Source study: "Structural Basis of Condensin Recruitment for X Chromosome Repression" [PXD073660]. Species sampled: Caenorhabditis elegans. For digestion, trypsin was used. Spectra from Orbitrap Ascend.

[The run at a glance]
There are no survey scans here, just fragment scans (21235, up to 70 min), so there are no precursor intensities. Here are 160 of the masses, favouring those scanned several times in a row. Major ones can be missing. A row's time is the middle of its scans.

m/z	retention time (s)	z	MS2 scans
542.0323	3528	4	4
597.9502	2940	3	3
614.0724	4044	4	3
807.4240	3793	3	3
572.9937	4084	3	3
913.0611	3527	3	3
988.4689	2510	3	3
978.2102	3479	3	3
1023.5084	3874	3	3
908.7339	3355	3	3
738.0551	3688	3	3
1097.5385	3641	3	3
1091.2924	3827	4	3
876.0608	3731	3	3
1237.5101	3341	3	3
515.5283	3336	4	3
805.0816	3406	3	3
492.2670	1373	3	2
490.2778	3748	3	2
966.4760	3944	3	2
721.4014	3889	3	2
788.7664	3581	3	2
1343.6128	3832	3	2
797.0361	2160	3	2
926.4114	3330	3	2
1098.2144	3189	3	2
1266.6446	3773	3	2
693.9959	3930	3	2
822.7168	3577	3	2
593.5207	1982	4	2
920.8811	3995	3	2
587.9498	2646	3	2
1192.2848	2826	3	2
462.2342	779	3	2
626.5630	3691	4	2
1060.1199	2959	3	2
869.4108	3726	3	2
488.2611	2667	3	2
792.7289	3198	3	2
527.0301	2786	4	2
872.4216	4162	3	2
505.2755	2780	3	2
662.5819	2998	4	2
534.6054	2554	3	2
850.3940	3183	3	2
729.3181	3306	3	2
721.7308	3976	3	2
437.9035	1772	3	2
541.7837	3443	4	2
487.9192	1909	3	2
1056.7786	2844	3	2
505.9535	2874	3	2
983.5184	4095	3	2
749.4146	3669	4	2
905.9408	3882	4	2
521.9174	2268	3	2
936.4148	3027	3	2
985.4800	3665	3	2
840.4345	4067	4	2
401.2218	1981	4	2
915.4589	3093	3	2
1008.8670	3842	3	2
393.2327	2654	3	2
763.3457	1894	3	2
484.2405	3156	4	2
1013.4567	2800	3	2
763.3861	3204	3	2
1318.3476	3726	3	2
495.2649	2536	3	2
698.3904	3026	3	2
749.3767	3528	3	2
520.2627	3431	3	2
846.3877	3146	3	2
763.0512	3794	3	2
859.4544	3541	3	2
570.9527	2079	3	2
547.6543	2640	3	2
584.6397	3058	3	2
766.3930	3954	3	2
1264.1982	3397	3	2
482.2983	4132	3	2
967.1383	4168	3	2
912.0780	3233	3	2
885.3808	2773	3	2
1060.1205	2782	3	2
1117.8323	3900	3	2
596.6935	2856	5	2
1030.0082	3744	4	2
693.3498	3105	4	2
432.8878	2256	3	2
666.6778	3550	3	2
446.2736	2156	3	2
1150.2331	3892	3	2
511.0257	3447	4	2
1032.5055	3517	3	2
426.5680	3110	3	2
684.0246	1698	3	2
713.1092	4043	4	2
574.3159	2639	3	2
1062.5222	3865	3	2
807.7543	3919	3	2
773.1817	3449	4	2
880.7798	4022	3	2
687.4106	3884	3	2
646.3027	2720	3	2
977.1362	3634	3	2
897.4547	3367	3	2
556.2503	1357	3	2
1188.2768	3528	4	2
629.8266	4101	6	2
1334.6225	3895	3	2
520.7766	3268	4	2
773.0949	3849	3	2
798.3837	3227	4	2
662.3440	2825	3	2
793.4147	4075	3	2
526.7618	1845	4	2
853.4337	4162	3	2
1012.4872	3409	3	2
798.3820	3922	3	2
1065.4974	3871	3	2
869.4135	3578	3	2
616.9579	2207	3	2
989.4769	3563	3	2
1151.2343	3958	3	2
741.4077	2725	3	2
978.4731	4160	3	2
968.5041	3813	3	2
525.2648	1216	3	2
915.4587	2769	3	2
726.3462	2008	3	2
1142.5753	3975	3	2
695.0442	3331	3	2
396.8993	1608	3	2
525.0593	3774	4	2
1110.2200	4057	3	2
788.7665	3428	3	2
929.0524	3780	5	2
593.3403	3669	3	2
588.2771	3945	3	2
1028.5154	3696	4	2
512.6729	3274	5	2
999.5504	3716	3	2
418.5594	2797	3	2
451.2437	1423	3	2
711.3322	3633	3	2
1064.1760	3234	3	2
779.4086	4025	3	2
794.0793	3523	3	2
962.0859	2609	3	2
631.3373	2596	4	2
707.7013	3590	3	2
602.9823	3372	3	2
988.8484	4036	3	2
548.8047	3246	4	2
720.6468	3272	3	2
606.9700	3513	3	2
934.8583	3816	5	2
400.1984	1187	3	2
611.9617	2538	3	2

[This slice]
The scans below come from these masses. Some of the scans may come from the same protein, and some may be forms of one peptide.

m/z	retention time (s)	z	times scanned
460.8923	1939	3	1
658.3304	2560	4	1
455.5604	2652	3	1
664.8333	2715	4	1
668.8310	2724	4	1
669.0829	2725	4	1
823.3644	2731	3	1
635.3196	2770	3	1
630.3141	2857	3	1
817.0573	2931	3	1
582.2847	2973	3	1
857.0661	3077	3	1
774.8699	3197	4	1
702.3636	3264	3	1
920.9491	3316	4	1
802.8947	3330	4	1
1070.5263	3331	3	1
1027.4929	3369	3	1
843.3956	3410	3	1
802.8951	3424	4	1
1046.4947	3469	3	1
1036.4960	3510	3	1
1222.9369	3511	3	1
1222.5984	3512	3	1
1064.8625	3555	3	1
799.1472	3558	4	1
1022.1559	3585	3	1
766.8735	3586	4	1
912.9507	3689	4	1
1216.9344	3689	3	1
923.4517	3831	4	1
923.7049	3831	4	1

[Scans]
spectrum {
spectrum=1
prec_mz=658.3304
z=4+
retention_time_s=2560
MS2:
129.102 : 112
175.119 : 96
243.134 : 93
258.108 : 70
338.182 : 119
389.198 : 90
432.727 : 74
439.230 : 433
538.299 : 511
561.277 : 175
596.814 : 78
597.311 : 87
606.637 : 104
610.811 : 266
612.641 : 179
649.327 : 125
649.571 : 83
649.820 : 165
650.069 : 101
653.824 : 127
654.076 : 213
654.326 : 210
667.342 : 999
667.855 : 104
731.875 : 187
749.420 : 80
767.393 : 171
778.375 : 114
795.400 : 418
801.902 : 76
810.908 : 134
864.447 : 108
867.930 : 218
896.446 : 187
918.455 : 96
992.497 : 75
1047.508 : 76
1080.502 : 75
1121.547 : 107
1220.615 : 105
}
Suggested sequence: SKKYELDQEVIEASNTQEVTYR [0.99]
Peak assignments: 175.119 is y1, 243.134 is internal EL, 258.108 is internal QE, 338.182 is y2, 389.198 is y6-H2O²⁺, 432.727 is b7²⁺, 439.230 is y3, 538.299 is y4, 561.277 is b9²⁺, 610.811 is b10²⁺, 612.641 is b16³⁺, 649.327 is y5-H2O, 653.824 is precursor-H2O⁴⁺, 654.076 is precursor-NH3⁴⁺, 654.326 is precursor-NH3⁴⁺ iso1, 667.342 is y5, 731.875 is b12²⁺, 749.420 is b6, 767.393 is b13²⁺, 778.375 is y6-NH3, 795.400 is y6, 801.902 is b14-H2O²⁺, 810.908 is b14²⁺, 864.447 is b7, 867.930 is b15²⁺, 896.446 is y7, 918.455 is b16²⁺, 992.497 is b8, 1080.502 is y9-NH3, 1121.547 is b9, 1220.615 is b10

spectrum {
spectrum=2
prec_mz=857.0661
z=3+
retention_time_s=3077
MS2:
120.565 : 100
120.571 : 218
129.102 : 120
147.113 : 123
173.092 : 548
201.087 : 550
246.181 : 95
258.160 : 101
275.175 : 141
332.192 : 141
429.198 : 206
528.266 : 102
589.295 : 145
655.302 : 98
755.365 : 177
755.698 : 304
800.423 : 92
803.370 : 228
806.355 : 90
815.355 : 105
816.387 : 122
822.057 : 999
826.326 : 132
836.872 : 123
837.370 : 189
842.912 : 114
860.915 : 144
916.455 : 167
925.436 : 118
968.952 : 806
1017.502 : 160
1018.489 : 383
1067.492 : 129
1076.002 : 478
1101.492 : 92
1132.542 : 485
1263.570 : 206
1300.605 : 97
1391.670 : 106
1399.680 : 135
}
Suggested sequence: unknown

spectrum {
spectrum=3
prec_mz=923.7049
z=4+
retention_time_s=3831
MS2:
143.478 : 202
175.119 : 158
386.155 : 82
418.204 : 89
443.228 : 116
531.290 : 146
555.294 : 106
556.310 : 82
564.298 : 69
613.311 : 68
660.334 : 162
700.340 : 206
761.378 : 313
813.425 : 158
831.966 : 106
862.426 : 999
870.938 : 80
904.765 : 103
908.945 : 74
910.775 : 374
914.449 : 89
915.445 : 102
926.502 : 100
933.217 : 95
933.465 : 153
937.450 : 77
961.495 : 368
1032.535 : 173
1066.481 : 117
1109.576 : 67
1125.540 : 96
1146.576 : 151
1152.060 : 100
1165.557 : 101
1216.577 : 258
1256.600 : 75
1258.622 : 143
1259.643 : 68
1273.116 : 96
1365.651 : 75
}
Suggested sequence: VDELK[+43.0058]GTLQTMMAENIRDNTELNAVTTELQDR [0.15]; else [+43.0058]-VDELKGTLQTMMAENIRDNTELNAVTTELQDR [0.10]
The site of the modification is ambiguous.
Peak assignments, taking the likeliest candidate: 175.119 is y1, 418.204 is y3, 531.290 is y4, 660.334 is y5, 761.378 is y6, 862.426 is y7, 961.495 is y8, 1032.535 is y9, 1146.576 is y10, 1259.643 is b11

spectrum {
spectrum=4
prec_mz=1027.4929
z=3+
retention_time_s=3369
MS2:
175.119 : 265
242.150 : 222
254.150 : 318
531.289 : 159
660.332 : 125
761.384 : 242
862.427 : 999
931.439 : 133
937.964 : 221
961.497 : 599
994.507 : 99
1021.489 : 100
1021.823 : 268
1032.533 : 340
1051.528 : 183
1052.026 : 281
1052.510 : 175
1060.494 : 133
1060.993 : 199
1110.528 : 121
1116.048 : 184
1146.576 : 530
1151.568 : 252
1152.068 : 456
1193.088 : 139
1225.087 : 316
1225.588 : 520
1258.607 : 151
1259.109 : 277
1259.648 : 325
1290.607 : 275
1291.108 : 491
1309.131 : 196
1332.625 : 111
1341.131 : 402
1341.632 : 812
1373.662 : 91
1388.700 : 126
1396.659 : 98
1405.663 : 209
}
Suggested sequence: GTLQTMM[+15.9949]AENIRDNTELNAVTTELQDR [0.95]
Peak assignments: 175.119 is y1, 242.150 is internal LQ, 254.150 is b3-H2O, 531.289 is y4, 660.332 is y5, 761.384 is y6, 862.427 is y7, 937.964 is y16²⁺, 961.497 is y8, 994.507 is y17²⁺, 1021.489 is precursor-H2O³⁺, 1021.823 is precursor-NH3³⁺, 1032.533 is y9, 1051.528 is y18²⁺, 1052.026 is y18²⁺ iso1, 1060.494 is b19²⁺, 1060.993 is b19²⁺ iso1, 1116.048 is y19²⁺, 1146.576 is y10, 1151.568 is y20²⁺, 1152.068 is y20²⁺ iso1, 1193.088 is y21-CH4SO²⁺, 1225.087 is y21²⁺, 1225.588 is y21²⁺ iso1, 1258.607 is y22-CH4SO²⁺, 1259.109 is y22-CH4SO²⁺ iso1, 1259.648 is y11, 1290.607 is y22²⁺, 1291.108 is y22²⁺ iso1, 1309.131 is y23-CH4SO²⁺, 1332.625 is y23-NH3²⁺, 1341.131 is y23²⁺, 1341.632 is y23²⁺ iso1, 1388.700 is y12

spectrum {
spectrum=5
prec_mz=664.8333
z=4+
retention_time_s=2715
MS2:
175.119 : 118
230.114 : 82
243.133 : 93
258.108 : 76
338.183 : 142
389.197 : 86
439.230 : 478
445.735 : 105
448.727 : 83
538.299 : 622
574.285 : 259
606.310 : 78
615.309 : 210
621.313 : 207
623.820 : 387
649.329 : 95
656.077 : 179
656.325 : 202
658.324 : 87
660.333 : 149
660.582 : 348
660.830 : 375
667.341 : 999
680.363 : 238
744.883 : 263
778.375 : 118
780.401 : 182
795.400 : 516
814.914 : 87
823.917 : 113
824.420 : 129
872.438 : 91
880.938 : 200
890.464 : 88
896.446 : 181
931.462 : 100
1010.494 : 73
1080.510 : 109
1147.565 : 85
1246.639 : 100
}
Against scan 1, this peptide measures about 26.01 Da heavier. Recurring here: that scan's y1, y2, y3, y4, y5, y6 and y7. Shifted by that mass, divided by the ion's charge: that scan's b7 to 890.464, b7²⁺ to 445.735, b9 to 1147.565, b9²⁺ to 574.285, b10 to 1246.639.
Suggested sequence: [+26.0157]-SKKYELDQEVIEASNTQEVTYR [0.75]
Peak assignments: 175.119 is y1, 230.114 is internal TQ, 243.133 is internal EL, 258.108 is internal QE, 338.183 is y2, 389.197 is y6-H2O²⁺, 439.230 is y3, 445.735 is b7²⁺, 448.727 is y7²⁺, 538.299 is y4, 574.285 is b9²⁺, 615.309 is b10-NH3²⁺, 621.313 is b16³⁺, 623.820 is b10²⁺, 649.329 is y5-H2O, 660.333 is precursor-H2O⁴⁺, 660.582 is precursor-NH3⁴⁺, 660.830 is precursor-NH3⁴⁺ iso1, 667.341 is y5, 680.363 is b11²⁺, 744.883 is b12²⁺, 778.375 is y6-NH3, 780.401 is b13²⁺, 795.400 is y6, 814.914 is b14-H2O²⁺, 823.917 is b14²⁺, 824.420 is b14²⁺ iso1, 880.938 is b15²⁺, 890.464 is b7, 896.446 is y7, 931.462 is b16²⁺, 1010.494 is y8, 1147.565 is b9, 1246.639 is b10

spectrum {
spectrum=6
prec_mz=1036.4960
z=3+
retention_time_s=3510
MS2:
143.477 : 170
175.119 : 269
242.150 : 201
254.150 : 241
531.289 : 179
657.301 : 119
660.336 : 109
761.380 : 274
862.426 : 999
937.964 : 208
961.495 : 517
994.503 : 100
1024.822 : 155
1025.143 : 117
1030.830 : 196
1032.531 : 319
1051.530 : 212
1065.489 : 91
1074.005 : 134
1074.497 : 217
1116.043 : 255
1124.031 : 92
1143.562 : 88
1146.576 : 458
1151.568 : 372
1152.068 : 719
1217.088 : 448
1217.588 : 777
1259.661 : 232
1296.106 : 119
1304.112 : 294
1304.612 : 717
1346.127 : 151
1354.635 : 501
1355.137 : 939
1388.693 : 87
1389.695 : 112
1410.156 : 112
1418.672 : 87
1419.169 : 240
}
Suggested sequence: no peptide assigned

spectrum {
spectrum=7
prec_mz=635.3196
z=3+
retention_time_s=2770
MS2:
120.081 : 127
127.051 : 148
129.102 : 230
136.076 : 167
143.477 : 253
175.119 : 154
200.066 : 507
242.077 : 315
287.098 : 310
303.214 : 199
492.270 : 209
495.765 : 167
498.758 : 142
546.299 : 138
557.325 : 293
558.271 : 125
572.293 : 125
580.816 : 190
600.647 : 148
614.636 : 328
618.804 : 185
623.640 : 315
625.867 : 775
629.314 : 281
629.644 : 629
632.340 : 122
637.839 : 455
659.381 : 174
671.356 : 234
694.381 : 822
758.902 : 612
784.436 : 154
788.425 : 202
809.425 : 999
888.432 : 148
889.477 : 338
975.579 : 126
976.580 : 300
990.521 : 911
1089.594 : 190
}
Suggested sequence: [+57.0215]-DNTELNAVTTELQDRK [0.35]; else D[+57.0215]NTELNAVTTELQDRK [0.35]
The site of the modification is ambiguous.
Peak assignments, taking the likeliest candidate: 129.102 is y1-H2O, 287.098 is b2, 303.214 is y2, 495.765 is y8²⁺, 546.299 is y4, 580.816 is y10²⁺, 629.314 is precursor-H2O³⁺, 629.644 is precursor-NH3³⁺, 637.839 is y11²⁺, 659.381 is y5, 694.381 is y12²⁺, 758.902 is y13²⁺, 788.425 is y6, 809.425 is y14²⁺, 889.477 is y7, 990.521 is y8, 1089.594 is y9

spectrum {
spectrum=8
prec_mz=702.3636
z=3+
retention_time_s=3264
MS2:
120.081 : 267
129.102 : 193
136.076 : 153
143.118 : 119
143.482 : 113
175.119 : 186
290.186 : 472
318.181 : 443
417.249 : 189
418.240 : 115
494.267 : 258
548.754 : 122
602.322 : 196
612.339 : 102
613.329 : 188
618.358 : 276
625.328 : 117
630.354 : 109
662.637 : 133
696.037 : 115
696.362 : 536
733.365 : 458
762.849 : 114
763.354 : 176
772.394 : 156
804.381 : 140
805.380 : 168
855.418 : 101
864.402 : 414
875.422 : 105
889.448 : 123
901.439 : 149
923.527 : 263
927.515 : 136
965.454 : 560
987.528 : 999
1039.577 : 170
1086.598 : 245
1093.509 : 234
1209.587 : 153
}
Suggested sequence: RVDELKGTLQTMMAENIR [0.90]
Peak assignments: 120.081 is b2-NH3²⁺, 175.119 is y1, 602.322 is y5, 612.339 is b11-H2O²⁺, 613.329 is b5, 696.362 is precursor-H2O³⁺, 733.365 is y6, 864.402 is y7, 965.454 is y8, 1093.509 is y9

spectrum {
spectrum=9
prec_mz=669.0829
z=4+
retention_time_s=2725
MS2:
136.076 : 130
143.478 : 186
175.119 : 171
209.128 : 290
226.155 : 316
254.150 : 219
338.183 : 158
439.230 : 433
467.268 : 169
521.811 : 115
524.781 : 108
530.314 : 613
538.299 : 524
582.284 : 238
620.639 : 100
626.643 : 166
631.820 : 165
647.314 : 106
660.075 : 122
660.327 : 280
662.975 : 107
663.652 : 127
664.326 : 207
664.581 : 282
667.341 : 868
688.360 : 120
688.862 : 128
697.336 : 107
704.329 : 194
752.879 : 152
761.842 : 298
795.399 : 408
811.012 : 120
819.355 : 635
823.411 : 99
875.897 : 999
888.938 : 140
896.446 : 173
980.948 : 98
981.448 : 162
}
Suggested sequence: [+43.0058]-SKKYELDQEVIEASNTQEVTYR [0.25]
Peak assignments: 136.076 is immonium Y, 175.119 is y1, 338.183 is y2, 439.230 is y3, 538.299 is y4, 664.581 is precursor-H2O⁴⁺, 667.341 is y5, 688.862 is b11²⁺, 697.336 is y12-NH3²⁺, 795.399 is y6, 823.411 is b14-H2O²⁺, 896.446 is y7

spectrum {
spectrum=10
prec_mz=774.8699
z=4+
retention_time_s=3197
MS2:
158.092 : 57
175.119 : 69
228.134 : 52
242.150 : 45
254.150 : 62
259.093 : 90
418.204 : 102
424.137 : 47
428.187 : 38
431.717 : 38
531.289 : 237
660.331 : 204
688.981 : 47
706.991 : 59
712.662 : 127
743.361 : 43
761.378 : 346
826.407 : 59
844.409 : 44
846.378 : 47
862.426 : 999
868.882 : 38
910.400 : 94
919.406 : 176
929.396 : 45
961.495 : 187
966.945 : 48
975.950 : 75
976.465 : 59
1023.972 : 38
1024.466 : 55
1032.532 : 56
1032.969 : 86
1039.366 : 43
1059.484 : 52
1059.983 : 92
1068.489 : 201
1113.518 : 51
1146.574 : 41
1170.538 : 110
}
Relative to scan 4, this peptide measures about 15.99 Da heavier. Shared peaks include that scan's y1, y4, y5, y6, y7, y8, y9 and y10. Shifted by that mass, divided by the ion's charge: that scan's b19²⁺ to 1068.489.
Suggested sequence: GTLQTM[+15.9949]M[+15.9949]AENIRDNTELNAVTTELQDR [0.90]
Peak assignments: 158.092 is y1-NH3, 175.119 is y1, 228.134 is internal NI, 242.150 is internal LQ, 254.150 is b3-H2O, 418.204 is y3, 431.717 is y7²⁺, 531.289 is y4, 660.331 is y5, 743.361 is y6-H2O, 761.378 is y6, 844.409 is y7-H2O, 846.378 is b15-NH3²⁺, 862.426 is y7, 910.400 is b16-H2O²⁺, 919.406 is b16²⁺, 961.495 is y8, 966.945 is b17-H2O²⁺, 975.950 is b17²⁺, 1023.972 is b18-H2O²⁺, 1024.466 is b18-NH3²⁺, 1032.532 is y9, 1032.969 is b18²⁺, 1059.484 is b19-H2O²⁺, 1059.983 is b19-NH3²⁺, 1068.489 is b19²⁺, 1146.574 is y10

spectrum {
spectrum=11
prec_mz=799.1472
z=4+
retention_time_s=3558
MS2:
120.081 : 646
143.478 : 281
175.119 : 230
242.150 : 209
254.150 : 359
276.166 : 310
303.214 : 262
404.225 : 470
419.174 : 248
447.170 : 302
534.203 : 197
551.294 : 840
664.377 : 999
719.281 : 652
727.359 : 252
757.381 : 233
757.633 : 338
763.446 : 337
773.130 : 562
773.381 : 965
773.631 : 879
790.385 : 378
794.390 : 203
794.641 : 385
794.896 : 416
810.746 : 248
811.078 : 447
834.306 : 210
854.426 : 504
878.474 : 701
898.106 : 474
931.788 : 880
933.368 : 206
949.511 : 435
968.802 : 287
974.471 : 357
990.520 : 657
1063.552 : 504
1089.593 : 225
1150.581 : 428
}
Suggested sequence: GTLQTMMAENIRDNTELNAVTTELQDRK with an M+1 precursor [0.85]
Peak assignments: 254.150 is b3-H2O, 303.214 is y2, 794.390 is precursor-H2O⁴⁺, 794.641 is precursor-NH3⁴⁺, 794.896 is precursor-NH3⁴⁺ iso1, 810.746 is y21³⁺, 811.078 is y21³⁺ iso1, 854.426 is y22³⁺, 898.106 is y23³⁺, 931.788 is y24³⁺, 974.471 is y25³⁺, 990.520 is y8, 1089.593 is y9

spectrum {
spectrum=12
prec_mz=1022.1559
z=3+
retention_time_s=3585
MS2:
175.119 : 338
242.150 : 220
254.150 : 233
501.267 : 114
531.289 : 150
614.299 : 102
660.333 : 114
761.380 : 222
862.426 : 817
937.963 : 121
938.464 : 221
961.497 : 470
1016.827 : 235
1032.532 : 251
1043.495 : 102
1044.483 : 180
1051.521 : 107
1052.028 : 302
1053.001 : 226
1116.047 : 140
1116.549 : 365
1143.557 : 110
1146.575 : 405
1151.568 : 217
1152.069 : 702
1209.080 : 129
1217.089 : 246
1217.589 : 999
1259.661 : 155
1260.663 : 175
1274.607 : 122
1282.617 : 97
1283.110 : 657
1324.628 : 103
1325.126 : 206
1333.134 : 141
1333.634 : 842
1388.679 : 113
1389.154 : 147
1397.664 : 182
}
Relative to scan 4, the neutral mass is about 16.01 Da lighter. The peaks in common include that scan's y8, y9, y10, y11, y16²⁺, y18²⁺, y19²⁺ and y20²⁺. Moved by the same mass, divided by the ion's charge: that scan's y21²⁺ to 1217.089, y22²⁺ to 1282.617, y23²⁺ to 1333.134.
Suggested sequence: GTLQTMMAENIRDNTELNAVTTELQDR [0.99]
Peak assignments: 175.119 is y1, 242.150 is internal LQ, 254.150 is b3-H2O, 501.267 is b5, 531.289 is y4, 614.299 is b6-H2O, 660.333 is y5, 761.380 is y6, 862.426 is y7, 937.963 is y16²⁺, 938.464 is y16²⁺ iso1, 961.497 is y8, 1032.532 is y9, 1043.495 is b19-H2O²⁺, 1051.521 is y18²⁺, 1116.047 is y19²⁺, 1116.549 is y19²⁺ iso1, 1146.575 is y10, 1151.568 is y20²⁺, 1217.089 is y21²⁺, 1259.661 is y11, 1260.663 is y11 iso1, 1282.617 is y22²⁺, 1324.628 is y23-NH3²⁺, 1325.126 is y23-NH3²⁺ iso1, 1333.134 is y23²⁺

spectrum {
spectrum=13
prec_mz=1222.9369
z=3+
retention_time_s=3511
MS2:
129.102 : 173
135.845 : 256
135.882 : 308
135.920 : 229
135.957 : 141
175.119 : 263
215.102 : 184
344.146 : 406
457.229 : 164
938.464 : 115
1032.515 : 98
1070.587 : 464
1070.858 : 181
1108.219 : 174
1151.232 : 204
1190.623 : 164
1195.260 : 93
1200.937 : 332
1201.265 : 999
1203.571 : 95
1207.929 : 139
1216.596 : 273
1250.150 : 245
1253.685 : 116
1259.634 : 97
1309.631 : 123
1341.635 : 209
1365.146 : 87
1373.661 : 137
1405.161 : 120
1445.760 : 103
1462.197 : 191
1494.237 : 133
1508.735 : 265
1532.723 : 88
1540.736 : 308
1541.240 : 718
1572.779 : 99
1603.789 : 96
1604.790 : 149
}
Suggested sequence: VDELKGTLQTM[+15.9949]MAENIRDNTELNAVTTELQDR with an M+2 precursor [0.45]; else VDELKGTLQTMM[+15.9949]AENIRDNTELNAVTTELQDR with an M+2 precursor [0.40]
The site of the modification is ambiguous.
Peak assignments, taking the likeliest candidate: 175.119 is y1, 215.102 is b2, 344.146 is b3, 457.229 is b4, 1200.937 is precursor-CH4SO³⁺, 1201.265 is precursor-CH4SO³⁺ iso1, 1203.571 is b21²⁺, 1216.596 is precursor-NH3³⁺, 1405.161 is y24²⁺, 1494.237 is b27-H2O²⁺, 1508.735 is y27-CH4SO²⁺, 1540.736 is y27²⁺, 1541.240 is y27²⁺ iso1, 1572.779 is y28-CH4SO²⁺, 1603.789 is y14, 1604.790 is y28²⁺

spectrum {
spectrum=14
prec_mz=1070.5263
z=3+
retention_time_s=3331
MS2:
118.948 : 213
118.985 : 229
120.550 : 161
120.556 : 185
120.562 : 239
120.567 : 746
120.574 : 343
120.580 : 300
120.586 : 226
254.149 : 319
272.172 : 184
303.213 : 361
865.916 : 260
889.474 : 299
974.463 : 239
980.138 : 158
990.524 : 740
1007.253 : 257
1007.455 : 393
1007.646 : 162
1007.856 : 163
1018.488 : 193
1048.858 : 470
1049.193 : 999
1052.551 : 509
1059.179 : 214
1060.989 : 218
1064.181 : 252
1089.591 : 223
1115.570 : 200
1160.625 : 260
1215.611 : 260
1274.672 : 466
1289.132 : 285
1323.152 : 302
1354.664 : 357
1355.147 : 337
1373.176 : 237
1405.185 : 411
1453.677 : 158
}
Suggested sequence: GTLQTMM[+15.9949]AENIRDNTELNAVTTELQDRK with an M+1 precursor [0.85]
Peak assignments: 254.149 is b3-H2O, 303.213 is y2, 889.474 is y7, 990.524 is y8, 1048.858 is precursor-CH4SO³⁺, 1049.193 is precursor-CH4SO³⁺ iso1, 1064.181 is precursor-H2O³⁺, 1089.591 is y9, 1115.570 is y19²⁺, 1160.625 is y10, 1215.611 is y21²⁺, 1274.672 is y11, 1289.132 is y22²⁺, 1354.664 is y23²⁺, 1373.176 is y24-CH4SO²⁺, 1405.185 is y24²⁺, 1453.677 is b26²⁺

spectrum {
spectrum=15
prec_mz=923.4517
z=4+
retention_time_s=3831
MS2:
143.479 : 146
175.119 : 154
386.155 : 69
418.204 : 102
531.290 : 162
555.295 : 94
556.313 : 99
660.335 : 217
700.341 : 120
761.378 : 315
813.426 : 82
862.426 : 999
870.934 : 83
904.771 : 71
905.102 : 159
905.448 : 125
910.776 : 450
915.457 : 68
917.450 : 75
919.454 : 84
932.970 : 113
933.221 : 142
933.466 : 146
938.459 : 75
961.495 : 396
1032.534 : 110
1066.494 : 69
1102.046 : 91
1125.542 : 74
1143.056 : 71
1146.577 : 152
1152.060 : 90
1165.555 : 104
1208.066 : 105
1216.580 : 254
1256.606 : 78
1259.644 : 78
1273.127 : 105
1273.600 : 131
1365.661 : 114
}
Suggested sequence: [+42.0106]-VDELKGTLQTMMAENIRDNTELNAVTTELQDR [0.30]
Peak assignments: 175.119 is y1, 386.155 is b3, 418.204 is y3, 531.290 is y4, 555.295 is b10-H2O²⁺, 660.335 is y5, 761.378 is y6, 862.426 is y7, 910.776 is b24³⁺, 961.495 is y8, 1032.534 is y9, 1143.056 is b20-H2O²⁺, 1146.577 is y10, 1152.060 is b20²⁺, 1208.066 is b21-NH3²⁺, 1216.580 is b21²⁺, 1259.644 is y11, 1273.127 is b22²⁺, 1273.600 is y22-H2O²⁺, 1365.661 is b24²⁺

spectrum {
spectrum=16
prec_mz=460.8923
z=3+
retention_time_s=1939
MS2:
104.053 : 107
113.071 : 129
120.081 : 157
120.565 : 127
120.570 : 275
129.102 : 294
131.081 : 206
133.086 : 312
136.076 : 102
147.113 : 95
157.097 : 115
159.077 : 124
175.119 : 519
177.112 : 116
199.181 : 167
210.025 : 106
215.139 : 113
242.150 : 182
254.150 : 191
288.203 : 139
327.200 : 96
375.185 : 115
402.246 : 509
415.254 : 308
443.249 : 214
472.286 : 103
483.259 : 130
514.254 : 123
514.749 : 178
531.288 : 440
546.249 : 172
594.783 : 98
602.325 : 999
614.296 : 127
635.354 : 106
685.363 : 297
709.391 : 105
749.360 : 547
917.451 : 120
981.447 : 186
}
Suggested sequence: GTLQTMM[+15.9949]AENIR [0.99]
Peak assignments: 104.053 is immonium M, 131.081 is a2, 159.077 is b2, 175.119 is y1, 215.139 is internal TL, 242.150 is internal LQ, 254.150 is b3-H2O, 288.203 is y2, 375.185 is y6²⁺, 402.246 is y3, 483.259 is b5-H2O, 531.288 is y4, 546.249 is y9-H2O²⁺, 602.325 is y5, 614.296 is b6-H2O, 685.363 is y6-CH4SO, 749.360 is y6, 917.451 is y8-CH4SO, 981.447 is y8

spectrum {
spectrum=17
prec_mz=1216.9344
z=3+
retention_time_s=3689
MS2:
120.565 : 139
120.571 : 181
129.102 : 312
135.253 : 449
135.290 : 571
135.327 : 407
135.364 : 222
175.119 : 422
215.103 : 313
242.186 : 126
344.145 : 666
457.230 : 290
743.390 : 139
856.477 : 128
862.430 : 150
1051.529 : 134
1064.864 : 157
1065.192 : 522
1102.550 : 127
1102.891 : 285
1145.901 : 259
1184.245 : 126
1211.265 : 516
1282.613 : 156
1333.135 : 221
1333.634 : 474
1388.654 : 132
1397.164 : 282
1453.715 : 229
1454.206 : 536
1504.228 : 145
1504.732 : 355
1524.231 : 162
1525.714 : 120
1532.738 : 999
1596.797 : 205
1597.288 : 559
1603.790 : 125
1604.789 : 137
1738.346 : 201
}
Against scan 12, the neutral mass is about 584.34 Da heavier. Shared peaks include scan 12's y1, y7, y18²⁺, y22²⁺ and y23²⁺.
Suggested sequence: VDELKGTLQTMMAENIRDNTELNAVTTELQDR [0.90]
Peak assignments: 175.119 is y1, 215.103 is b2, 242.186 is internal LK, 344.145 is b3, 457.230 is b4, 743.390 is b7, 856.477 is b8, 862.430 is y7, 1051.529 is y18²⁺, 1102.550 is y29³⁺, 1102.891 is y29³⁺ iso1, 1211.265 is precursor-NH3³⁺, 1282.613 is y22²⁺, 1333.135 is y23²⁺, 1333.634 is y23²⁺ iso1, 1388.654 is y24-NH3²⁺, 1397.164 is y24²⁺, 1453.715 is y25²⁺, 1454.206 is y25²⁺ iso1, 1504.228 is y26²⁺, 1504.732 is y26²⁺ iso1, 1524.231 is y27-NH3²⁺, 1532.738 is y27²⁺, 1596.797 is y28²⁺, 1597.288 is y28²⁺ iso1, 1603.790 is y14, 1604.789 is y14 iso1

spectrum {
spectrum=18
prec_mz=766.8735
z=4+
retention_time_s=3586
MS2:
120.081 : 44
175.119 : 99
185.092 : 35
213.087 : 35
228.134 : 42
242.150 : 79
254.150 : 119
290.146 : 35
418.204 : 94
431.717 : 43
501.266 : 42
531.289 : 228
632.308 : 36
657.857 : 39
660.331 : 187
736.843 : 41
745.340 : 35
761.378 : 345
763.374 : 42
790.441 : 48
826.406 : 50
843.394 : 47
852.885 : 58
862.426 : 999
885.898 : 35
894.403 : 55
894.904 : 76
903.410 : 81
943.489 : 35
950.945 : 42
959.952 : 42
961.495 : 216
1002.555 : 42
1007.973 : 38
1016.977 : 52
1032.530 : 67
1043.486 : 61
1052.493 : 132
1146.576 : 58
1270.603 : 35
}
The same neutral mass as scan 12, in a different charge state and at about the same time. Shared peaks include scan 12's y1, y4, y5, y6, y7, y8, y9 and y10.
Suggested sequence: GTLQTMMAENIRDNTELNAVTTELQDR [0.99]
Peak assignments: 175.119 is y1, 228.134 is internal NI, 242.150 is internal LQ, 254.150 is b3-H2O, 290.146 is y2, 418.204 is y3, 431.717 is y7²⁺, 501.266 is b5, 531.289 is y4, 632.308 is b6, 660.331 is y5, 745.340 is b7-H2O, 761.378 is y6, 862.426 is y7, 894.403 is b16-H2O²⁺, 894.904 is b16-NH3²⁺, 903.410 is b16²⁺, 943.489 is y8-H2O, 950.945 is b17-H2O²⁺, 959.952 is b17²⁺, 961.495 is y8, 1007.973 is b18-H2O²⁺, 1016.977 is b18²⁺, 1032.530 is y9, 1043.486 is b19-H2O²⁺, 1052.493 is b19²⁺, 1146.576 is y10

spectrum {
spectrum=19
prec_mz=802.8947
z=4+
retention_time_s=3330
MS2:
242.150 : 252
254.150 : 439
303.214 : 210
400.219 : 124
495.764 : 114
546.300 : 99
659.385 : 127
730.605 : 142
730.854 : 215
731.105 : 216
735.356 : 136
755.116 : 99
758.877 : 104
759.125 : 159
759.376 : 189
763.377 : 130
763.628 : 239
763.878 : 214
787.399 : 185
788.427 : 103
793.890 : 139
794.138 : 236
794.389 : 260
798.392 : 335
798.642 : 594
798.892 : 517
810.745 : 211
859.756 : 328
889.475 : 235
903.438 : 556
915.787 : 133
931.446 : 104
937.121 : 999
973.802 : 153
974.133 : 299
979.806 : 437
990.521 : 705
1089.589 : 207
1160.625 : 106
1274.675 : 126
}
Relative to scan 4, this peptide measures about 128.09 Da heavier. Shifted by that mass: scan 4's y1 to 303.214 (y2 here), y4 to 659.385 (y5 here), y5 to 788.427 (y6 here), y6 to 889.475 (y7 here), y7 to 990.521 (y8 here).
Suggested sequence: GTLQTMM[+15.9949]AENIRDNTELNAVTTELQDRK [0.50]; else GTLQTM[+15.9949]MAENIRDNTELNAVTTELQDRK [0.45]
The site of the modification is ambiguous.
Peak assignments, taking the likeliest candidate: 242.150 is internal LQ, 254.150 is b3-H2O, 303.214 is y2, 400.219 is b4, 495.764 is y8²⁺, 546.300 is y4, 659.385 is y5, 763.377 is y26⁴⁺, 763.628 is y26⁴⁺ iso1, 763.878 is y26⁴⁺ iso2, 788.427 is y6, 798.392 is precursor-H2O⁴⁺, 798.642 is precursor-NH3⁴⁺, 798.892 is precursor-NH3⁴⁺ iso1, 810.745 is y21³⁺, 859.756 is y22³⁺, 889.475 is y7, 903.438 is y23³⁺, 937.121 is y24³⁺, 979.806 is y25³⁺, 990.521 is y8, 1089.589 is y9, 1160.625 is y10, 1274.675 is y11

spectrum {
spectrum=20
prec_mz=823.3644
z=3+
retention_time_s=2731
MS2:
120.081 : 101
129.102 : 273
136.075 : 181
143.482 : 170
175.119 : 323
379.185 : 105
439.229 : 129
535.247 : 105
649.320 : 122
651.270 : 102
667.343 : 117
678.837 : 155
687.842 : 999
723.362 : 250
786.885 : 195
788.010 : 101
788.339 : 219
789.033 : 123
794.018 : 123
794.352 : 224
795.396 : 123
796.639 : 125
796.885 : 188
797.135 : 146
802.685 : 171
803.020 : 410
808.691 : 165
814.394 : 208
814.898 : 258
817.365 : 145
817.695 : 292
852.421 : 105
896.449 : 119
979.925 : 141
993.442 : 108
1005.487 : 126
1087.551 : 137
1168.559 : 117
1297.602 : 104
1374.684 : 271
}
Suggested sequence: KYELDQEVIEASNTQEVTYR and an iron(III) ion in place of three protons (+52.911 Da), position not fixed by the fragments [0.40]
Peak assignments: 136.075 is immonium Y, 175.119 is y1, 439.229 is y3, 649.320 is b5, 667.343 is y5, 795.396 is y6, 817.365 is precursor-H2O³⁺, 817.695 is precursor-NH3³⁺, 896.449 is y7, 1168.559 is y10, 1297.602 is y11

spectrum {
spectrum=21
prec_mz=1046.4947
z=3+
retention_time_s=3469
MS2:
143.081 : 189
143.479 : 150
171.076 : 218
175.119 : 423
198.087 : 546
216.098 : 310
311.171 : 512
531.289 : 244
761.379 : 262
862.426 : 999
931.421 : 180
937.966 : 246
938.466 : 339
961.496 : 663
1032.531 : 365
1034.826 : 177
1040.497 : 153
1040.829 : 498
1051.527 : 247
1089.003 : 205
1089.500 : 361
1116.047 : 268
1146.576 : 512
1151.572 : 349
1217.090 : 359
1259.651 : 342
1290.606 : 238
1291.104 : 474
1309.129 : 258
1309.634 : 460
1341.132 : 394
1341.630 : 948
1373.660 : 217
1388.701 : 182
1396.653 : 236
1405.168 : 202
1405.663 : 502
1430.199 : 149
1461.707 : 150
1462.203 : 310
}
Relative to scan 10, the neutral mass is about 41.01 Da heavier. Shared peaks include scan 10's y1, y4, y6, y7, y8, y9 and y10. Shifted by that mass, divided by the ion's charge: scan 10's b19²⁺ to 1089.003.
Suggested sequence: [+57.0215]-GTLQTM[+15.9949]MAENIRDNTELNAVTTELQDR [0.55]
Peak assignments: 175.119 is y1, 198.087 is b2-H2O, 216.098 is b2, 311.171 is b3-H2O, 531.289 is y4, 761.379 is y6, 862.426 is y7, 937.966 is y16²⁺, 938.466 is y16²⁺ iso1, 961.496 is y8, 1032.531 is y9, 1040.497 is precursor-H2O³⁺, 1040.829 is precursor-NH3³⁺, 1051.527 is y18²⁺, 1089.003 is b19²⁺, 1089.500 is b19²⁺ iso1, 1116.047 is y19²⁺, 1146.576 is y10, 1151.572 is y20²⁺, 1217.090 is y21²⁺, 1259.651 is y11, 1290.606 is y22²⁺, 1291.104 is y22²⁺ iso1, 1309.129 is y23-CH4SO²⁺, 1309.634 is y23-CH4SO²⁺ iso1, 1341.132 is y23²⁺, 1341.630 is y23²⁺ iso1, 1388.701 is y12, 1396.653 is y24-NH3²⁺, 1405.168 is y24²⁺, 1405.663 is y24²⁺ iso1, 1461.707 is y25²⁺, 1462.203 is y25²⁺ iso1

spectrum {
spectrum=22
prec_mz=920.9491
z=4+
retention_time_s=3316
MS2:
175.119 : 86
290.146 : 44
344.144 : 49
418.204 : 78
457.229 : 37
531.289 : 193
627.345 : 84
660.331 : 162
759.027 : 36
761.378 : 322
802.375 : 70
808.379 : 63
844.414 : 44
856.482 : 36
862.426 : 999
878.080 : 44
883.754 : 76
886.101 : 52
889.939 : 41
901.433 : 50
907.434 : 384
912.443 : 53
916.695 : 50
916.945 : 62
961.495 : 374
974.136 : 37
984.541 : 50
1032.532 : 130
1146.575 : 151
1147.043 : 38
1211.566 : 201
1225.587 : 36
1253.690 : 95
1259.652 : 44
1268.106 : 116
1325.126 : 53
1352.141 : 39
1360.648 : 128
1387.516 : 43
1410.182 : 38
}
Relative to scan 17, the neutral mass is about 31.99 Da heavier. The peaks in common include that scan's b3, b4, b8, y1 and y7.
Suggested sequence: VDELKGTLQTM[+15.9949]M[+15.9949]AENIRDNTELNAVTTELQDR [0.99]
Peak assignments: 175.119 is y1, 290.146 is y2, 344.144 is b3, 418.204 is y3, 457.229 is b4, 531.289 is y4, 660.331 is y5, 761.378 is y6, 844.414 is y7-H2O, 856.482 is b8, 862.426 is y7, 883.754 is b23³⁺, 907.434 is b24³⁺, 916.695 is precursor-NH3⁴⁺, 916.945 is precursor-NH3⁴⁺ iso1, 961.495 is y8, 974.136 is b26³⁺, 984.541 is b9, 1032.532 is y9, 1146.575 is y10, 1147.043 is b20²⁺, 1211.566 is b21²⁺, 1259.652 is y11, 1268.106 is b22²⁺, 1325.126 is b23²⁺, 1352.141 is b24-NH3²⁺, 1360.648 is b24²⁺, 1410.182 is b25²⁺

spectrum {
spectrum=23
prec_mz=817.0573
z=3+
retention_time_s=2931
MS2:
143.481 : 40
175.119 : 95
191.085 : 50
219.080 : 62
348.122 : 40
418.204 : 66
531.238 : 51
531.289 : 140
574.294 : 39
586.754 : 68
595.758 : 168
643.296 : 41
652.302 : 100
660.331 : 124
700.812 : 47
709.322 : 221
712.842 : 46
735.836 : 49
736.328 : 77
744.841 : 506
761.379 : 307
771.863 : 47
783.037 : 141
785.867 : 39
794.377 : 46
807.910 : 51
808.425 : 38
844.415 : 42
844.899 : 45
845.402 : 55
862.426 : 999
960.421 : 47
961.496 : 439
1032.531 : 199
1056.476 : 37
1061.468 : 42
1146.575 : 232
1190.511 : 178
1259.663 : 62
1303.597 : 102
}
Relative to scan 4, the neutral mass is about 631.31 Da lighter. Shared peaks include scan 4's y4, y5, y6, y7, y8, y9, y10 and y11. Moved by the same mass, divided by the ion's charge: that scan's b19²⁺ to 744.841 (b13²⁺ here).
Suggested sequence: M[+15.9949]AENIRDNTELNAVTTELQDR [0.99]
Peak assignments: 175.119 is y1, 191.085 is a2, 219.080 is b2, 348.122 is b3, 418.204 is y3, 531.238 is b9²⁺, 531.289 is y4, 586.754 is b10-H2O²⁺, 595.758 is b10²⁺, 652.302 is b11²⁺, 660.331 is y5, 700.812 is b12-NH3²⁺, 709.322 is b12²⁺, 735.836 is b13-H2O²⁺, 736.328 is b13-NH3²⁺, 744.841 is b13²⁺, 761.379 is y6, 785.867 is b14-NH3²⁺, 794.377 is b14²⁺, 844.415 is y7-H2O, 844.899 is b15²⁺, 845.402 is y7-NH3, 862.426 is y7, 960.421 is b8, 961.496 is y8, 1032.531 is y9, 1061.468 is b9, 1146.575 is y10, 1190.511 is b10, 1259.663 is y11, 1303.597 is b11

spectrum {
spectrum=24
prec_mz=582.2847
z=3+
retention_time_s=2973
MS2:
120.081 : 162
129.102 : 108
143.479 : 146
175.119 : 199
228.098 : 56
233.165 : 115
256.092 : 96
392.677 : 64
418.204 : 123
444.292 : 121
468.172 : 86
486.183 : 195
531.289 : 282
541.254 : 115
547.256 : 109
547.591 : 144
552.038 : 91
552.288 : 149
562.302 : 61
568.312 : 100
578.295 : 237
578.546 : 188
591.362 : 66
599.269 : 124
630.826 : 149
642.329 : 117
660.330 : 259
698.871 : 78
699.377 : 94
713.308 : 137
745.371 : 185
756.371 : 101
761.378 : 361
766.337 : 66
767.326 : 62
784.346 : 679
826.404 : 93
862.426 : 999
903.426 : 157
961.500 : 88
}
Compared with scan 12, this peptide measures about 1319.61 Da lighter. The peaks in common include scan 12's y1, y4, y5, y6, y7 and y8.
Suggested sequence: [+26.0157]-DNTELNAVTTELQDR [0.85]
Peak assignments: 175.119 is y1, 228.098 is a2, 256.092 is b2, 418.204 is y3, 468.172 is b4-H2O, 486.183 is b4, 531.289 is y4, 599.269 is b5, 660.330 is y5, 713.308 is b6, 745.371 is y13²⁺, 761.378 is y6, 766.337 is b7-H2O, 767.326 is b7-NH3, 784.346 is b7, 862.426 is y7, 961.500 is y8

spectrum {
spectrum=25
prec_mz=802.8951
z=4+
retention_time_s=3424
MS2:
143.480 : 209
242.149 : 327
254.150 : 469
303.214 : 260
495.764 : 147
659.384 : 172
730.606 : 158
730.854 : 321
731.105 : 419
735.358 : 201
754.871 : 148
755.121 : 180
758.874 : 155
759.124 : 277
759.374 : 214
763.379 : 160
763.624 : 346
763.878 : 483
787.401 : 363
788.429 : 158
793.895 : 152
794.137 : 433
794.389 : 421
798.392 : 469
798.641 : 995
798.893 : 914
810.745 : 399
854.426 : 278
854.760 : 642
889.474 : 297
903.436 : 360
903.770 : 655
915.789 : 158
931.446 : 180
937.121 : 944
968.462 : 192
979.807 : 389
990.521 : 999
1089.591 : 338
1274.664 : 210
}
Suggested sequence: GTLQTMM[+15.9949]AENIRDNTELNAVTTELQDRK [0.45]; else GTLQTM[+15.9949]MAENIRDNTELNAVTTELQDRK [0.45]
The site of the modification is ambiguous.
Peak assignments, taking the likeliest candidate: 242.149 is internal LQ, 254.150 is b3-H2O, 303.214 is y2, 495.764 is y8²⁺, 659.384 is y5, 763.379 is y26⁴⁺, 763.624 is y26⁴⁺ iso1, 763.878 is y26⁴⁺ iso2, 788.429 is y6, 798.392 is precursor-H2O⁴⁺, 798.641 is precursor-NH3⁴⁺, 798.893 is precursor-NH3⁴⁺ iso1, 810.745 is y21³⁺, 889.474 is y7, 903.436 is y23³⁺, 903.770 is y23³⁺ iso1, 937.121 is y24³⁺, 979.807 is y25³⁺, 990.521 is y8, 1089.591 is y9, 1274.664 is y11

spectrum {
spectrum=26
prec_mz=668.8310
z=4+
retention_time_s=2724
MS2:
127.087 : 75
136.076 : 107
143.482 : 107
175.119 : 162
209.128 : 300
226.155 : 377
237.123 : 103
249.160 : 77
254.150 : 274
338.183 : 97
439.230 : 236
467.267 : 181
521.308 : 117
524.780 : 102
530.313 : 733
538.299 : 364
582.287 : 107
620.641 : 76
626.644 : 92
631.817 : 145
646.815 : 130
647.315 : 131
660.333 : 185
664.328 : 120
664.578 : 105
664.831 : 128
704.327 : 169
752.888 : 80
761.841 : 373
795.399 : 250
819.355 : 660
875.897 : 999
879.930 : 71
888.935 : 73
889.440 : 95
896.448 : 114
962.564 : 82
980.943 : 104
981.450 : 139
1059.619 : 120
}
Suggested sequence: [+42.0106]-SKKYELDQEVIEASNTQEVTYR [0.30]
Peak assignments: 136.076 is immonium Y, 175.119 is y1, 338.183 is y2, 439.230 is y3, 538.299 is y4, 582.287 is b9²⁺, 626.644 is b16³⁺, 631.817 is b10²⁺, 660.333 is b5-H2O, 664.328 is precursor-H2O⁴⁺, 664.578 is precursor-NH3⁴⁺, 664.831 is precursor-NH3⁴⁺ iso1, 795.399 is y6, 879.930 is b15-H2O²⁺, 888.935 is b15²⁺, 889.440 is b15²⁺ iso1, 896.448 is y7

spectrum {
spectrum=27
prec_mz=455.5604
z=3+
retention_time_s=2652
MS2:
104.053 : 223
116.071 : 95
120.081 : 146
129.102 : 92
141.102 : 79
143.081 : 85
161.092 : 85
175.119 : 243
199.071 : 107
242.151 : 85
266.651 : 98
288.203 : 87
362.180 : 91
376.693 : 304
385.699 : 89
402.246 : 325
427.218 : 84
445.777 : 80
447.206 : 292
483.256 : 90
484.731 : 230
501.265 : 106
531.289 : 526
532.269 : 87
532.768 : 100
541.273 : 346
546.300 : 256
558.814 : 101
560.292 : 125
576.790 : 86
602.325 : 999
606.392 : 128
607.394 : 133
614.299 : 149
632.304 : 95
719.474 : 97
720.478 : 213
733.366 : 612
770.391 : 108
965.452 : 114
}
Compared with scan 16, the neutral mass is about 16.00 Da lighter. Recurring here: that scan's y1, y2, y3, y4 and y5. Moved by the same mass: scan 16's y6 to 733.366, y8 to 965.452.
Suggested sequence: GTLQTMMAENIR [0.99]
Peak assignments: 104.053 is immonium M, 175.119 is y1, 242.151 is internal LQ, 288.203 is y2, 402.246 is y3, 483.256 is b5-H2O, 501.265 is b5, 531.289 is y4, 602.325 is y5, 614.299 is b6-H2O, 632.304 is b6, 733.366 is y6, 965.452 is y8

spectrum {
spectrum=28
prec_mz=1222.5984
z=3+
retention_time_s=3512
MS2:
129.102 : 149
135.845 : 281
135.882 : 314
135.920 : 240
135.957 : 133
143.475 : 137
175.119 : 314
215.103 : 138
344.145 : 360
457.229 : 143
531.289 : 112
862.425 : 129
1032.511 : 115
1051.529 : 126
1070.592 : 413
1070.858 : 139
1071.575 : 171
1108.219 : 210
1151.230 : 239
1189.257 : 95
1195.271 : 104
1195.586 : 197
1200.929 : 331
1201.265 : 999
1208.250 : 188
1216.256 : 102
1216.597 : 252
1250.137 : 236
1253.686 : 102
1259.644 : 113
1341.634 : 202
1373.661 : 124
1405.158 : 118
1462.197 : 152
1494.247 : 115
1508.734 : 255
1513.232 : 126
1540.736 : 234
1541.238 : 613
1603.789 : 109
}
Suggested sequence: VDELKGTLQTM[+15.9949]MAENIRDNTELNAVTTELQDR with an M+1 precursor [0.45]; else VDELKGTLQTMM[+15.9949]AENIRDNTELNAVTTELQDR with an M+1 precursor [0.40]
The site of the modification is ambiguous.
Peak assignments, taking the likeliest candidate: 175.119 is y1, 215.103 is b2, 344.145 is b3, 457.229 is b4, 531.289 is y4, 862.425 is y7, 1051.529 is y18²⁺, 1200.929 is precursor-CH4SO³⁺, 1201.265 is precursor-CH4SO³⁺ iso1, 1216.256 is precursor-H2O³⁺, 1216.597 is precursor-NH3³⁺, 1405.158 is y24²⁺, 1508.734 is y27-CH4SO²⁺, 1540.736 is y27²⁺, 1541.238 is y27²⁺ iso1, 1603.789 is y14

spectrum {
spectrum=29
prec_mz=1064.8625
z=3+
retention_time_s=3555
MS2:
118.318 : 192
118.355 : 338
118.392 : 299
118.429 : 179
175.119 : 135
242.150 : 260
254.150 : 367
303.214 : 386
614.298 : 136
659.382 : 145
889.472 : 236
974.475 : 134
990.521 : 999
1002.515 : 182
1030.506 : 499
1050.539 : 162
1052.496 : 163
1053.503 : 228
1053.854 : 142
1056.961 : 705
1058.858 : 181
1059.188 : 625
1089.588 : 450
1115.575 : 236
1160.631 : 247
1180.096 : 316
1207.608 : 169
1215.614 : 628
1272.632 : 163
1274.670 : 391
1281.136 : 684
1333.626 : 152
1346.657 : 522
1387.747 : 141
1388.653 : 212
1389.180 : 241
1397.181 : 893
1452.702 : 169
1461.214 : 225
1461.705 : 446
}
Against scan 18, the neutral mass is about 128.10 Da heavier. Shared peaks include scan 18's b19²⁺. Moved by the same mass: that scan's y1 to 303.214 (y2 here), y4 to 659.382 (y5 here), y6 to 889.472 (y7 here), y7 to 990.521 (y8 here), y8 to 1089.588 (y9 here).
Suggested sequence: GTLQTMMAENIRDNTELNAVTTELQDRK [0.99]
Peak assignments: 242.150 is internal LQ, 254.150 is b3-H2O, 303.214 is y2, 614.298 is b6-H2O, 659.382 is y5, 889.472 is y7, 974.475 is y25³⁺, 990.521 is y8, 1052.496 is b19²⁺, 1058.858 is precursor-H2O³⁺, 1059.188 is precursor-NH3³⁺, 1089.588 is y9, 1115.575 is y19²⁺, 1160.631 is y10, 1180.096 is y20²⁺, 1215.614 is y21²⁺, 1272.632 is y22-NH3²⁺, 1274.670 is y11, 1281.136 is y22²⁺, 1346.657 is b12, 1387.747 is y12, 1388.653 is y24-NH3²⁺, 1397.181 is y24²⁺, 1452.702 is y25-NH3²⁺, 1461.214 is y25²⁺, 1461.705 is y25²⁺ iso1

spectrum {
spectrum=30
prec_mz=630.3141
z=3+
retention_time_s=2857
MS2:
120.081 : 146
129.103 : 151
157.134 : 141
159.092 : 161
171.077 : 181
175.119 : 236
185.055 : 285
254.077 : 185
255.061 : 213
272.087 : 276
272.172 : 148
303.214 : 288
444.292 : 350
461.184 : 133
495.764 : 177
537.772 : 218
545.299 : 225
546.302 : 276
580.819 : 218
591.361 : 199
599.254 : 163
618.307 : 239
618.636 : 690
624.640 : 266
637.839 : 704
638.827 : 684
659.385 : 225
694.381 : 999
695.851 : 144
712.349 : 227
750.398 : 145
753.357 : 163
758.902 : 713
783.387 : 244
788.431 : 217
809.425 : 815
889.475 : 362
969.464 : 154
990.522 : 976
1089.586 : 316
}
Against scan 29, the neutral mass is about 1303.65 Da lighter. Recurring here: scan 29's y2, y5, y7, y8 and y9.
Suggested sequence: [+42.0106]-DNTELNAVTTELQDRK [0.50]
Peak assignments: 129.103 is y1-H2O, 254.077 is b2-H2O, 255.061 is b2-NH3, 272.087 is b2, 303.214 is y2, 495.764 is y8²⁺, 545.299 is y9²⁺, 546.302 is y4, 580.819 is y10²⁺, 624.640 is precursor-NH3³⁺, 637.839 is y11²⁺, 659.385 is y5, 694.381 is y12²⁺, 758.902 is y13²⁺, 788.431 is y6, 809.425 is y14²⁺, 889.475 is y7, 990.522 is y8, 1089.586 is y9

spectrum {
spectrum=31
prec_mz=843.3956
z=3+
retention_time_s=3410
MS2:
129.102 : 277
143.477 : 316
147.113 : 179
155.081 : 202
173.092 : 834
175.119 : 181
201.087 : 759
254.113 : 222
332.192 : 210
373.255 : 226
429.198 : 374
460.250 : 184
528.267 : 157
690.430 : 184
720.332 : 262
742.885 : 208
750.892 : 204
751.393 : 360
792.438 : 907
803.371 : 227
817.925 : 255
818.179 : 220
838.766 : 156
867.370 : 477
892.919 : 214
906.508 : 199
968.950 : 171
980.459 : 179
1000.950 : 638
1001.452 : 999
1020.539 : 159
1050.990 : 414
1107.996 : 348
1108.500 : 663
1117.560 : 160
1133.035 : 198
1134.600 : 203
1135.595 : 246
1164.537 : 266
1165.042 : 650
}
Suggested sequence: AELDVSESELKDMTIM[+15.9949]MEQGQK [0.85]
Peak assignments: 129.102 is y1-H2O, 147.113 is y1, 173.092 is a2, 201.087 is b2, 332.192 is y3, 429.198 is b4, 460.250 is y4, 528.267 is b5, 720.332 is y6, 803.371 is y7-CH4SO, 867.370 is y7, 892.919 is y15²⁺, 968.950 is y17-CH4SO²⁺, 980.459 is y8, 1000.950 is y17²⁺, 1001.452 is y17²⁺ iso1, 1107.996 is y19²⁺, 1108.500 is y19²⁺ iso1, 1164.537 is y20²⁺, 1165.042 is y20²⁺ iso1

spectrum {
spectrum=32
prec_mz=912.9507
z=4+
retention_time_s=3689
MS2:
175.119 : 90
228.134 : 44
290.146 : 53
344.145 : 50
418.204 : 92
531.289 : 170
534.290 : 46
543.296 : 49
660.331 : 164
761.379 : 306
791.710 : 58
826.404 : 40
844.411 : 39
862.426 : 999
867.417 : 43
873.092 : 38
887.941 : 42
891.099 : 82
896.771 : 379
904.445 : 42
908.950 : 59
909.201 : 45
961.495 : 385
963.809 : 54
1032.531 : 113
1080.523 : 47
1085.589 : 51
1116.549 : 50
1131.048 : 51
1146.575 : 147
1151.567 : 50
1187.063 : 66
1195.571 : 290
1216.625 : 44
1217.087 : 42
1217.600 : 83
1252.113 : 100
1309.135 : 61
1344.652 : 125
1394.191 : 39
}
Same neutral mass as scan 17, in a different charge state and at about the same time. Shared peaks include that scan's b3, y1 and y7.
Suggested sequence: VDELKGTLQTMMAENIRDNTELNAVTTELQDR [0.99]
Peak assignments: 175.119 is y1, 228.134 is internal NI, 290.146 is y2, 344.145 is b3, 418.204 is y3, 531.289 is y4, 534.290 is b10-H2O²⁺, 543.296 is b10²⁺, 660.331 is y5, 761.379 is y6, 844.411 is y7-H2O, 862.426 is y7, 873.092 is b23³⁺, 887.941 is b16²⁺, 896.771 is b24³⁺, 961.495 is y8, 1032.531 is y9, 1080.523 is b19²⁺, 1085.589 is b10, 1131.048 is b20²⁺, 1146.575 is y10, 1151.567 is y20²⁺, 1187.063 is b21-NH3²⁺, 1195.571 is b21²⁺, 1216.625 is b11, 1217.087 is y21²⁺, 1252.113 is b22²⁺, 1309.135 is b23²⁺, 1344.652 is b24²⁺, 1394.191 is b25²⁺

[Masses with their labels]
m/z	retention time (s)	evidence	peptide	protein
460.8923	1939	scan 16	GTLQTMM[+15.9949]AENIR	dpy-27
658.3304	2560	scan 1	SKKYELDQEVIEASNTQEVTYR	dpy-27
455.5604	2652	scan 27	GTLQTMMAENIR	dpy-27
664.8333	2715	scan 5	[+26.0157]-SKKYELDQEVIEASNTQEVTYR (uncertain)	dpy-27, if the peptide is right
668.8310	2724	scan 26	[+42.0106]-SKKYELDQEVIEASNTQEVTYR (only a guess)	dpy-27, if the peptide is right
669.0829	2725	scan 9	[+43.0058]-SKKYELDQEVIEASNTQEVTYR (only a guess)	dpy-27, if the peptide is right
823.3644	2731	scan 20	KYELDQEVIEASNTQEVTYR with an iron(III) ion in place of three protons (+52.911 Da) (unlocalised) (only a guess)	dpy-27, if the peptide is right
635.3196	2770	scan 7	[+57.0215]-DNTELNAVTTELQDRK (only a guess)	dpy-27, if the peptide is right
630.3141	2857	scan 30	[+42.0106]-DNTELNAVTTELQDRK (uncertain)	dpy-27, if the peptide is right
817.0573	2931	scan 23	M[+15.9949]AENIRDNTELNAVTTELQDR	dpy-27
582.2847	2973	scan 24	[+26.0157]-DNTELNAVTTELQDR	dpy-27
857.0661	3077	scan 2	unknown	-
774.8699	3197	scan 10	GTLQTM[+15.9949]M[+15.9949]AENIRDNTELNAVTTELQDR	dpy-27
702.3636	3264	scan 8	RVDELKGTLQTMMAENIR	dpy-27
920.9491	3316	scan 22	VDELKGTLQTM[+15.9949]M[+15.9949]AENIRDNTELNAVTTELQDR	dpy-27
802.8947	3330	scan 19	GTLQTMM[+15.9949]AENIRDNTELNAVTTELQDRK (site uncertain)	dpy-27
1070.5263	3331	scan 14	GTLQTMM[+15.9949]AENIRDNTELNAVTTELQDRK with an M+1 precursor	dpy-27
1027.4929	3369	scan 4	GTLQTMM[+15.9949]AENIRDNTELNAVTTELQDR	dpy-27
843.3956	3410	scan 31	AELDVSESELKDMTIM[+15.9949]MEQGQK	dpy-27
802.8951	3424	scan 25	GTLQTMM[+15.9949]AENIRDNTELNAVTTELQDRK (site uncertain)	dpy-27
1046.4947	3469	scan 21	[+57.0215]-GTLQTM[+15.9949]MAENIRDNTELNAVTTELQDR (uncertain)	dpy-27, if the peptide is right
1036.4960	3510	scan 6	unknown	-
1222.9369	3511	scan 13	VDELKGTLQTM[+15.9949]MAENIRDNTELNAVTTELQDR with an M+2 precursor (site uncertain)	dpy-27
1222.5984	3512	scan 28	VDELKGTLQTM[+15.9949]MAENIRDNTELNAVTTELQDR with an M+1 precursor (site uncertain)	dpy-27
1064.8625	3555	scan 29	GTLQTMMAENIRDNTELNAVTTELQDRK	dpy-27
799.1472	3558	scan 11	GTLQTMMAENIRDNTELNAVTTELQDRK with an M+1 precursor	dpy-27
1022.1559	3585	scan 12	GTLQTMMAENIRDNTELNAVTTELQDR	dpy-27
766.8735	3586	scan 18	GTLQTMMAENIRDNTELNAVTTELQDR	dpy-27
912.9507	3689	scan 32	VDELKGTLQTMMAENIRDNTELNAVTTELQDR	dpy-27
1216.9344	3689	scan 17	VDELKGTLQTMMAENIRDNTELNAVTTELQDR	dpy-27
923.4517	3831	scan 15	[+42.0106]-VDELKGTLQTMMAENIRDNTELNAVTTELQDR (only a guess)	dpy-27, if the peptide is right
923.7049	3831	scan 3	VDELK[+43.0058]GTLQTMMAENIRDNTELNAVTTELQDR (only a guess)	dpy-27, if the peptide is right

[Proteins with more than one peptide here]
- Scans 1, 4, 8, 10, 11, 12, 13, 14, 16, 17, 18, 19, 22, 23, 24, 25, 27, 28, 29, 31 and 32: 9 peptides of Chromosome condensation protein dpy-27 (dpy-27, P48996). These scans cover residues 506-561 and 583-604 of its 1469 residues. Scans 3, 5, 7, 9, 15, 20, 21, 26 and 30 may belong here too.